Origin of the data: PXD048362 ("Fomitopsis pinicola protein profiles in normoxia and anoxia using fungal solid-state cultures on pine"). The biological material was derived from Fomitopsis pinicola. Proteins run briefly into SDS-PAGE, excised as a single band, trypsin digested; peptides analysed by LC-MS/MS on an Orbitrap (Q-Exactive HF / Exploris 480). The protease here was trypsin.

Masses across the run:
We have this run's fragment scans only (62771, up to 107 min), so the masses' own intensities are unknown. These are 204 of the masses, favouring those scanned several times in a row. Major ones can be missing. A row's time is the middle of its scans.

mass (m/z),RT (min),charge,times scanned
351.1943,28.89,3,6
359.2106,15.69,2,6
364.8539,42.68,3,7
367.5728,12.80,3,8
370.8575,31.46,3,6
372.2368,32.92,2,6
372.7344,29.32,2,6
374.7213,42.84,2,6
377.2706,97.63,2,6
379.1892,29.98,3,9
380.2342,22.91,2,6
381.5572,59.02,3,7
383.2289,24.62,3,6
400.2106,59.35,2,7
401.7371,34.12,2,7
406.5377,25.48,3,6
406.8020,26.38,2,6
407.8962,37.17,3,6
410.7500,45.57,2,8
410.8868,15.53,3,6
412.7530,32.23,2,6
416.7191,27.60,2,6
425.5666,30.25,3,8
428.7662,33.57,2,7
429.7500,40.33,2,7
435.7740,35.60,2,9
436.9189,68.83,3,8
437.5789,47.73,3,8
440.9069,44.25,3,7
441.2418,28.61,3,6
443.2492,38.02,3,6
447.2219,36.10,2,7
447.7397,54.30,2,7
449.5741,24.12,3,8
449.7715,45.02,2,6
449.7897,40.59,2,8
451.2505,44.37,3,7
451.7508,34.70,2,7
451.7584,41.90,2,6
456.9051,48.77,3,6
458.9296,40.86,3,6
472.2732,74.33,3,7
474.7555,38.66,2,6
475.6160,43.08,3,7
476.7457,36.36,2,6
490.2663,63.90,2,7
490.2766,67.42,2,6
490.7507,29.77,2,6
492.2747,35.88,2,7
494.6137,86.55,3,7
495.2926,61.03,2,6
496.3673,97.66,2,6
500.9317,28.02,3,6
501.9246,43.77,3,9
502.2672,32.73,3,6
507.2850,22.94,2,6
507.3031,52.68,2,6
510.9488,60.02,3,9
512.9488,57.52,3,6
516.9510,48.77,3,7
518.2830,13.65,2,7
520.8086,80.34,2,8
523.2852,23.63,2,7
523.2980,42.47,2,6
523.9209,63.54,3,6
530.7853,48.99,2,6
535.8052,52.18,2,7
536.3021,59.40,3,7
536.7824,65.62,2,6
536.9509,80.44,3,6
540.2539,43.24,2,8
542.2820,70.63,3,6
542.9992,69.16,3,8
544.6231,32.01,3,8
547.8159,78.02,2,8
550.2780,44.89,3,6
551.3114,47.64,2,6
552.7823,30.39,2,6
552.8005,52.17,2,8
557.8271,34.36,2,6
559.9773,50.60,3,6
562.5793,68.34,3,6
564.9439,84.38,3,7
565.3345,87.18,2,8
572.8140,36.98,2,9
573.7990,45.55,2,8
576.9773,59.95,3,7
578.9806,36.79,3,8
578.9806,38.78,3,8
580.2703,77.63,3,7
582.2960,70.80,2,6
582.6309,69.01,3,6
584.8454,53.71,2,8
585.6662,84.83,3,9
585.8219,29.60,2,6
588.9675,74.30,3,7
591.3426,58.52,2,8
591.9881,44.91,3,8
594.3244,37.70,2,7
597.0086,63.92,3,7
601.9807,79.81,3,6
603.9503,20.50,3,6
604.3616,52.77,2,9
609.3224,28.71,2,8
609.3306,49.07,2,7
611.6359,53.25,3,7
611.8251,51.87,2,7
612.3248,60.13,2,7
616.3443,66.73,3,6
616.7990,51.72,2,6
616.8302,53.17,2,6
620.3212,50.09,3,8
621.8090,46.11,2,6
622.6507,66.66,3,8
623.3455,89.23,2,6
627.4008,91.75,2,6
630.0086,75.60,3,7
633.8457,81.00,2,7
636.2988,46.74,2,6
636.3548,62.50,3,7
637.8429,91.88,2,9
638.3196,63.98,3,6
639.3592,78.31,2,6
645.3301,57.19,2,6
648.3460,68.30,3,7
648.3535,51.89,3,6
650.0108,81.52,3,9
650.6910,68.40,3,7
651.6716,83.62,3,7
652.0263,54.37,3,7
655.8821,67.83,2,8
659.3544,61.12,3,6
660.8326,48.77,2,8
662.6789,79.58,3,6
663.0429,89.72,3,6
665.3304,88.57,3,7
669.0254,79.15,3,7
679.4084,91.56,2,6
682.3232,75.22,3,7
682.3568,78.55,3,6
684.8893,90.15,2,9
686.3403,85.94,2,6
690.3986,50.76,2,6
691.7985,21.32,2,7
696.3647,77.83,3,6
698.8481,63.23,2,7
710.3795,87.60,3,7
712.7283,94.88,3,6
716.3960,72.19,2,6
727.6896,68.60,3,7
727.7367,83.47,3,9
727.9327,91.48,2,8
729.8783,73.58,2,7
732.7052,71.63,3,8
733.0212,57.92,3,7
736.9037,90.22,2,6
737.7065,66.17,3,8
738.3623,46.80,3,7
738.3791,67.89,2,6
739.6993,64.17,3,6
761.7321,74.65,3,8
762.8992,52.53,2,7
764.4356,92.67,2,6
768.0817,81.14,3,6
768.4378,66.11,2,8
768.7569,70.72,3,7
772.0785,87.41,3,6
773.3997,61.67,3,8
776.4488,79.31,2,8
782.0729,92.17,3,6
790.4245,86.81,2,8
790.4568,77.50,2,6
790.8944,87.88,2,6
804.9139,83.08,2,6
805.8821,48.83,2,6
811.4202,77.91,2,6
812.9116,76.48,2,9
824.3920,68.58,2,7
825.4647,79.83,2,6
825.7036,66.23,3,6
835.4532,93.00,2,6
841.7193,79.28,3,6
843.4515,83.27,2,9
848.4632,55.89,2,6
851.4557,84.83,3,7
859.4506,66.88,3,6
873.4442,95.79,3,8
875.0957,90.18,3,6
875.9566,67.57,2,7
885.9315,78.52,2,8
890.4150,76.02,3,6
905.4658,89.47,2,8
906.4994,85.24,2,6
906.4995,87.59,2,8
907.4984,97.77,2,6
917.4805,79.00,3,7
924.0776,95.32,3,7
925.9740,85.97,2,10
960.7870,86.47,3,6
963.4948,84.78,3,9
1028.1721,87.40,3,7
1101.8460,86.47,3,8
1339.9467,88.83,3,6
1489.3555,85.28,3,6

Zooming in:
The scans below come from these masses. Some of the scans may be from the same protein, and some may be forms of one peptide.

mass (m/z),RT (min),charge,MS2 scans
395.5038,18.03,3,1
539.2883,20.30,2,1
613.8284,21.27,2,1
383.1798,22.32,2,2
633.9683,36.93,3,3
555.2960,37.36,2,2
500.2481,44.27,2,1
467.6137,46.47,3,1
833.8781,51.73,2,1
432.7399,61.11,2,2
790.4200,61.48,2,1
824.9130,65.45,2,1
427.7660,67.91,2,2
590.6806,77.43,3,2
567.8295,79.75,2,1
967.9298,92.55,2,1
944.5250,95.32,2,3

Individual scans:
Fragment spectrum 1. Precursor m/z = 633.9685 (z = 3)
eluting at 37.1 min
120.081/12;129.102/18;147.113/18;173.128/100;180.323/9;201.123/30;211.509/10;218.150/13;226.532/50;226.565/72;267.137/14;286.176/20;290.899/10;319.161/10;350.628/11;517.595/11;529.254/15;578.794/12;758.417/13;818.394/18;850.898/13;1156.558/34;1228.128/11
Explained peaks: y1 +K 147.113 | y2 +A 218.150 | y10 1156.558 | y10^2+ 578.794 | b2 +SL 201.123 | y1-18 129.102 | a2 173.128 | immonium F 120.081
Likeliest peptide: SLGGPM(ox)NAPHEEAVEFAK
Probability: 0.60

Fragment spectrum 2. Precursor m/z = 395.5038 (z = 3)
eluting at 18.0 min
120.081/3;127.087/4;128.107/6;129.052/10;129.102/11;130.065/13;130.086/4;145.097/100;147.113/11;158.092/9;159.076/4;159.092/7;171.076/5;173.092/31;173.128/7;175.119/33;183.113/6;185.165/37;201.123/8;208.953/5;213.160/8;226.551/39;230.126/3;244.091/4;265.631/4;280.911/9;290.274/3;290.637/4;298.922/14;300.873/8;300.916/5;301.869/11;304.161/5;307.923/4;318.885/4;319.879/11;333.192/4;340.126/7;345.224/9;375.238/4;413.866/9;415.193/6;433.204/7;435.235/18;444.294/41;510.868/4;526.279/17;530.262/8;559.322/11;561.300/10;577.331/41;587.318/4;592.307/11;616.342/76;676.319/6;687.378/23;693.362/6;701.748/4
Explained peaks: y1 +R 175.119 | y2 +E 304.161 | y3 +E 433.204 | y4 +P 530.262 | y4^2+ 265.631 | b3 +SDH 340.126 | y1-17 158.092 | y3-18 415.193 | immonium W 159.092
Likeliest peptide: SDHWEPEER
Probability: 0.90
Probable co-eluting peptide: TAGDVGLR, 2+, precursor 394.72. Ions: b2 173.092 | y3 345.224 | y4 444.294 | y5 559.322 | y6 616.342 | y7 687.378

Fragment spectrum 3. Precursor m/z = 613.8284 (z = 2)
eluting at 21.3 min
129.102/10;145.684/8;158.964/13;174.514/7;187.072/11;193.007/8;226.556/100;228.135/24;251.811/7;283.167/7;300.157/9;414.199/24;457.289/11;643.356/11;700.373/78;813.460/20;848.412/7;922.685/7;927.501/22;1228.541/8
Explained peaks: y4 457.289 | y6 +AD 643.356 | y7 +G 700.373 | y8 +I 813.460 | y9 +N 927.501 | b2 +AD 187.072 | b3 +I 300.157 | b4 +N 414.199 | y1-18 129.102 | int(IN) 228.135
Likeliest peptide: ADINIGADGRPK
Probability: 0.99

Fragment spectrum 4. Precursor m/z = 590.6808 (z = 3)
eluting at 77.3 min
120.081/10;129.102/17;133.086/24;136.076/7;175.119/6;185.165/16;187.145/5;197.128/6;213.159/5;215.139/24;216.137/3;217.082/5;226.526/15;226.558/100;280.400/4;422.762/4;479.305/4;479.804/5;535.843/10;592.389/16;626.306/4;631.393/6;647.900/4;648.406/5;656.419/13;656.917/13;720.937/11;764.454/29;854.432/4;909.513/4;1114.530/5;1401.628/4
Explained peaks: y1 +R 175.119 | y5 631.393 | y7^2+ +GR 422.762 | y8^2+ +L 479.305 | y9^2+ +L 535.843 | y10^2+ +L 592.389 | y11^2+ +Q 656.419 | y12^2+ +E 720.937 | y13^2+ +S 764.454 | y11-17^2+ 647.900 | a2 215.139 | immonium F 120.081 | y8^2+ isotope 479.804 | y11-17^2+ isotope 648.406 | y11^2+ isotope 656.917
Likeliest peptide: ELSEQLLLGRPVFIR
Probability: 0.99

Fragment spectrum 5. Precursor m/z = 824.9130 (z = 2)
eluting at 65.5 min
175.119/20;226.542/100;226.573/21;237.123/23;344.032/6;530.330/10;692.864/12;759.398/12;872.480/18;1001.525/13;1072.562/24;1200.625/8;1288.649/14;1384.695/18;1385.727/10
Explained peaks: y1 +R 175.119 | y4 +IIE 530.330 | y6 +ND 759.398 | y7 +L 872.480 | y8 +E 1001.525 | y9 +A 1072.562 | y10 +Q 1200.625 | y12 +PS 1384.695 | y12^2+ 692.864 | a2 237.123
Likeliest peptide: TYPSQAELNDIIER
Probability: 0.99

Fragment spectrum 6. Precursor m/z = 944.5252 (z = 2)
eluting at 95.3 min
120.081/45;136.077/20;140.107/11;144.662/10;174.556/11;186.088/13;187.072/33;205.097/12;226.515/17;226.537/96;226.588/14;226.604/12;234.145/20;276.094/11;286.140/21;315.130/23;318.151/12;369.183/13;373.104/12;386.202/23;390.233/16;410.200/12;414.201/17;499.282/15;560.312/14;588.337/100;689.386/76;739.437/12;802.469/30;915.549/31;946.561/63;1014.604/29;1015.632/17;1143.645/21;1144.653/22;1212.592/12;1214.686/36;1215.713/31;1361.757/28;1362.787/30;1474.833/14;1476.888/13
Explained peaks: y2 +SK 234.145 | y4 +GV 390.233 | y6 +PT 588.337 | y7 +T 689.386 | y8 +I 802.469 | y9 +L 915.549 | y10 +V 1014.604 | y11 +E 1143.645 | y12 +A 1214.686 | y13 +F 1361.757 | y14 +L 1474.833 | b3 +GAG 186.088 | b4 +E 315.130 | b5 +V 414.201 | a5 386.202 | int(GE) 187.072 | int(GEV) 286.140 | immonium F 120.081 | y11 isotope 1144.653
Likeliest peptide: GAGEVLFAEVLITPTGVSK
Probability: 0.99

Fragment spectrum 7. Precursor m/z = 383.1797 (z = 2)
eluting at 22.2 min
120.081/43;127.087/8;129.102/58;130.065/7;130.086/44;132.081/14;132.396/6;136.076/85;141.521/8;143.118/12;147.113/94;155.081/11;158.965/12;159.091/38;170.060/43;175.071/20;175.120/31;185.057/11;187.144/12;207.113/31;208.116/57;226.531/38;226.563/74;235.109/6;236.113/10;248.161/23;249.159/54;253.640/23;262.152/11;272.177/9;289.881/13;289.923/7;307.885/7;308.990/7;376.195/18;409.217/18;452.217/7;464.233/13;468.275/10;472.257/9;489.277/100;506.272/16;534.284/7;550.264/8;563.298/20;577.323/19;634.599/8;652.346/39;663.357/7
Explained peaks: y1 +R 175.120 | y2 +S 262.152 | y3 +F 409.217 | y4 +P 506.272 | y4^2+ 253.640 | y5 +G 563.298 | b2-18 185.057 | a2 175.071 | immonium F 120.081
Likeliest peptide: DSGPFSR
Probability: 0.98

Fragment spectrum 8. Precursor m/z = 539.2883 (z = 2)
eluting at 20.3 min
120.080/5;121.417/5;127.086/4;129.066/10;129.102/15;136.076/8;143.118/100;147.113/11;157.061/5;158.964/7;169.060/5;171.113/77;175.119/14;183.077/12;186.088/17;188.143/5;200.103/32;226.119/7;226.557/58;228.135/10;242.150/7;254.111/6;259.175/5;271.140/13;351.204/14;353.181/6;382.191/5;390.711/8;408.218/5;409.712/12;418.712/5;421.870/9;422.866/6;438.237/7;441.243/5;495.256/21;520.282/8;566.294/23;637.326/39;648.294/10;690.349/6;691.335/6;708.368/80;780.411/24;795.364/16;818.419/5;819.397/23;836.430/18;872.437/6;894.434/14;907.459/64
Explained peaks: y1 +K 147.113 | y3 +GF 351.204 | y4 +S 438.237 | y5 +G 495.256 | y6 +A 566.294 | y7 +A 637.326 | y8 +A 708.368 | y9 +Q 836.430 | y9^2+ 418.712 | y10 +A 907.459 | b2 +AV 171.113 | b3 +A 242.150 | b5 +QA 441.243 | y1-18 129.102 | y8-18 690.349 | y8-17 691.335 | y9-18 818.419 | y9-17 819.397 | y9-18^2+ 409.712 | b4-17 353.181 | a2 143.118 | int(AG) 129.066 | int(AQ) 200.103 | int(AQA) 271.140 | immonium F 120.080
Likeliest peptide: AVAQAAAGSGFK
Probability: 0.99

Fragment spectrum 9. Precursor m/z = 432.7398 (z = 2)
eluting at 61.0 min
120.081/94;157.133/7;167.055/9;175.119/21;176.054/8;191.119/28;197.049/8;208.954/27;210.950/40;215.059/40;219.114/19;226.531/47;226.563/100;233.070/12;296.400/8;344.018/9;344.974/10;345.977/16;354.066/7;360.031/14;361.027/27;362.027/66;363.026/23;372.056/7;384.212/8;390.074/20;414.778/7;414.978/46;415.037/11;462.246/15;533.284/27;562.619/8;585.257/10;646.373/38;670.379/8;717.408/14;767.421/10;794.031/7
Explained peaks: y1 +R 175.119 | y3 +WT 462.246 | y4 +A 533.284 | y5 +L 646.373 | y6 +A 717.408 | b2 +FA 219.114 | a2 191.119 | immonium F 120.081
Likeliest peptide: FALAWTR
Probability: 0.90

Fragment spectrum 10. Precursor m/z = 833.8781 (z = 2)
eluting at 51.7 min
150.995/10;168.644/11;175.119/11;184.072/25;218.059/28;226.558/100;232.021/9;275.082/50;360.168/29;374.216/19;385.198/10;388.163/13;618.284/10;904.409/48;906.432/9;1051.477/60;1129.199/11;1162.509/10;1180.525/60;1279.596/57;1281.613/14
Explained peaks: y1 +R 175.119 | y3 +AQ 374.216 | y5 +ED 618.284 | y8 +ASQ 904.409 | y9 +F 1051.477 | y10 +E 1180.525 | y11 +V 1279.596 | b2 +GC(cam) 218.059 | b3 +G 275.082 | b4 +I 388.163 | y10-18 1162.509 | a4 360.168
Likeliest peptide: GC(cam)GIVEFASQEDAQR
Probability: 0.99

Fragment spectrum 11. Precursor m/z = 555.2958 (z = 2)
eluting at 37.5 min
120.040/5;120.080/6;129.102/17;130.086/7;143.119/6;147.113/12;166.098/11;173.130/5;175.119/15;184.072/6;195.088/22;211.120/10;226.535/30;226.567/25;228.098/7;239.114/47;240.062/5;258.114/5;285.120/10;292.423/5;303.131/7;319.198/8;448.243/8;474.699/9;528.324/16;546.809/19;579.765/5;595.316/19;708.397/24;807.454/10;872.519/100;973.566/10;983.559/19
Explained peaks: y1 +K 147.113 | y3 +TA 319.198 | y4 +E 448.243 | y5 +F 595.316 | y6 +I 708.397 | y7 +V 807.454 | b4 303.131 | y1-18 129.102 | y1-17 130.086 | b3-18 184.072 | b4-18 285.120 | immonium F 120.080
Likeliest peptide: GSGTVIFETAK
Probability: 0.99

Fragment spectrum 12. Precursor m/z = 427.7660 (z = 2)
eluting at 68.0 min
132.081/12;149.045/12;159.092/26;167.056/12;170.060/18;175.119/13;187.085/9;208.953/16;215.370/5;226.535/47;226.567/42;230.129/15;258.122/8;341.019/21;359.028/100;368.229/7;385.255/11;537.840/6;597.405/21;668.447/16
Explained peaks: y1 +R 175.119 | y3 +PL 385.255 | y5 +LV 597.405 | y6 +A 668.447 | b2 +WA 258.122 | y3-17 368.229 | a2 230.129 | immonium W 159.092
Likeliest peptide: WALVPLR
Probability: 0.99

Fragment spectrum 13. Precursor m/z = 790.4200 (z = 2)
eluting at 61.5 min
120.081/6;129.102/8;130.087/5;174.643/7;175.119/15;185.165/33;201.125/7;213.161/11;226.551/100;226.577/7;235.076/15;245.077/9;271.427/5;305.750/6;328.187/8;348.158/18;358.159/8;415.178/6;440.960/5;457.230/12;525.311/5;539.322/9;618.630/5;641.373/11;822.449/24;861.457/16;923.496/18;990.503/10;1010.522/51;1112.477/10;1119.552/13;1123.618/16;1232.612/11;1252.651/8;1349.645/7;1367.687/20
Explained peaks: y1 +R 175.119 | y7 822.449 | y8 +T 923.496 | y9 +S 1010.522 | y10 +L 1123.618 | y11 +E 1252.651 | y12 +D 1367.687 | b2 +IV 213.161 | b3 +D 328.187 | b4 +E 457.230 | a2 185.165 | int(LS) 201.125 | int(DE) 245.077 | int(DEL) 358.159
Likeliest peptide: IVDELSTGTVYLNR
Probability: 0.99
Probable co-eluting peptide: M(ox)SLIEEGYPQQIR, 2+, precursor 790.39. Ions: b2 235.076 | b3 348.158 | y5 641.373 | y7 861.457 | y8 990.503 | y9 1119.552

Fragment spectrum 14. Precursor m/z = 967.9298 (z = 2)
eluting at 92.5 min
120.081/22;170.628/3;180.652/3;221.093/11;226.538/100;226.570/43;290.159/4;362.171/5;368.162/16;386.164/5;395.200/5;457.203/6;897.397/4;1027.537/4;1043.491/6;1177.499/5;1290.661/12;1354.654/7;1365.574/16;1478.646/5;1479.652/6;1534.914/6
Explained peaks: y3 +YGR 395.200 | y9 1177.499 | y11 +GM 1365.574 | y12 +I 1478.646 | b4 386.164 | b5 +A 457.203 | b4-18 368.162 | immonium F 120.081 | y12 isotope 1479.652
Likeliest peptide: DAAQAIGMYNGFDWYGR
Probability: 0.90

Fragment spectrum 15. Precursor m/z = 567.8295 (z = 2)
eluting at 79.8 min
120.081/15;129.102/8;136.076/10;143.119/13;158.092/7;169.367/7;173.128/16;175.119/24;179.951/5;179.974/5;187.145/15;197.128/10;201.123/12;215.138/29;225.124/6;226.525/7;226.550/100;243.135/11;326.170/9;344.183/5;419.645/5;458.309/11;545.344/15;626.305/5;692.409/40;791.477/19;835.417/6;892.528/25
Explained peaks: y1 +R 175.119 | y4 +AVL 458.309 | y5 +S 545.344 | y6 +F 692.409 | y7 +V 791.477 | y8 +T 892.528 | b2 +EL 243.135 | b3 +T 344.183 | y1-17 158.092 | b2-18 225.124 | b3-18 326.170 | a2 215.138 | int(TV-28) 173.128 | int(TV) 201.123 | immonium F 120.081
Likeliest peptide: ELTVFSAVLR
Probability: 0.99

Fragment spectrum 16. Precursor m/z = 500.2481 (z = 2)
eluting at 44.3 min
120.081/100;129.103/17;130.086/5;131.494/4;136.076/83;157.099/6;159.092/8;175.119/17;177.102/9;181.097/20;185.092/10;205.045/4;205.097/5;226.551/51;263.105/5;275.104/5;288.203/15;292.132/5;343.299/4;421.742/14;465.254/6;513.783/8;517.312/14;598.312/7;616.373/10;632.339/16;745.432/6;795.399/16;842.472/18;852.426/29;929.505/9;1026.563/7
Explained peaks: y1 +R 175.119 | y4 +QLT 517.312 | y5 +D 632.339 | y6 +Y 795.399 | y7 +G 852.426 | b2 +FG 205.097 | a2 177.102 | immonium F 120.081 | immonium Y 136.076
Likeliest peptide: FGYDQLTR
Probability: 0.99

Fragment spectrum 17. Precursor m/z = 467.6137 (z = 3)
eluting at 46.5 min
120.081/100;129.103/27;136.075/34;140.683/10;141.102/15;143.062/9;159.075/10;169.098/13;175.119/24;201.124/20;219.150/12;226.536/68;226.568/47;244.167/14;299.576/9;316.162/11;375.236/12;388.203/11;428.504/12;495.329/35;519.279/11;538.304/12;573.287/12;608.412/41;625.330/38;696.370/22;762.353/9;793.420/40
Explained peaks: y1 +R 175.119 | y3 +SL 375.236 | y4 +Y 538.304 | y5 +S 625.330 | y6 +A 696.370 | y7 +P 793.420 | b5 495.329 | b6 +L 608.412 | immonium Y 136.075
Likeliest peptide: KPAVVLPASYSLR
Probability: 0.99

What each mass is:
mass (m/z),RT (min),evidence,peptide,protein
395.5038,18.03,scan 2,SDHWEPEER,RRM domain-containing protein (S8F9I7)
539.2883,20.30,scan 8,AVAQAAAGSGFK,Aldehyde dehydrogenase domain-containing protein (S8F5X6)
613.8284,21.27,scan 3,ADINIGADGRPK,RRM domain-containing protein (S8F9I7)
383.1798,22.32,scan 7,DSGPFSR,RRM domain-containing protein (S8F9I7)
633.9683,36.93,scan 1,SLGGPM(ox)NAPHEEAVEFAK (uncertain),"RRM domain-containing protein (S8F9I7), if the peptide is right"
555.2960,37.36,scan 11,GSGTVIFETAK,RRM domain-containing protein (S8F9I7)
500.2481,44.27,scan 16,FGYDQLTR,Aldehyde dehydrogenase domain-containing protein (S8F5X6)
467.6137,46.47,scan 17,KPAVVLPASYSLR,Seipin (S8G0J9)
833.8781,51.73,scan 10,GC(cam)GIVEFASQEDAQR,RRM domain-containing protein (S8F9I7)
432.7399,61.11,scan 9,FALAWTR,Aldehyde dehydrogenase domain-containing protein (S8F5X6)
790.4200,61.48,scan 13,IVDELSTGTVYLNR,Aldehyde dehydrogenase domain-containing protein (S8F5X6)
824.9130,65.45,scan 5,TYPSQAELNDIIER,Aldehyde dehydrogenase domain-containing protein (S8F5X6)
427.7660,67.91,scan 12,WALVPLR,Aldehyde dehydrogenase domain-containing protein (S8F5X6)
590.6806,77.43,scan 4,ELSEQLLLGRPVFIR,RRM domain-containing protein (S8F9I7)
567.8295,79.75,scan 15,ELTVFSAVLR,Seipin (S8G0J9)
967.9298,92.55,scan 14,DAAQAIGMYNGFDWYGR,RRM domain-containing protein (S8F9I7)
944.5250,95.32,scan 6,GAGEVLFAEVLITPTGVSK,RRM domain-containing protein (S8F9I7)

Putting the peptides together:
- Scans 2, 3, 4, 6, 7, 10, 11 and 14: 8 peptides of RRM domain-containing protein (FOMPIDRAFT_91510, S8F9I7, Fomitopsis schrenkii). These scans cover residues 65-73, 95-101, 147-180, 184-198 and 277-316 of its 507 residues. Scan 1 may belong here too.
- Scans 5, 8, 9, 12, 13 and 16: 6 peptides of Aldehyde dehydrogenase domain-containing protein (FOMPIDRAFT_101659, S8F5X6, Fomitopsis schrenkii). These scans cover residues 24-37, 45-51, 175-181, 222-233, 421-434 and 459-466 of its 477 residues.
- Scans 15 and 17: 2 peptides of Seipin (FOMPIDRAFT_127752, S8G0J9, Fomitopsis schrenkii). These scans cover residues 116-128 and 177-186 of its 319 residues.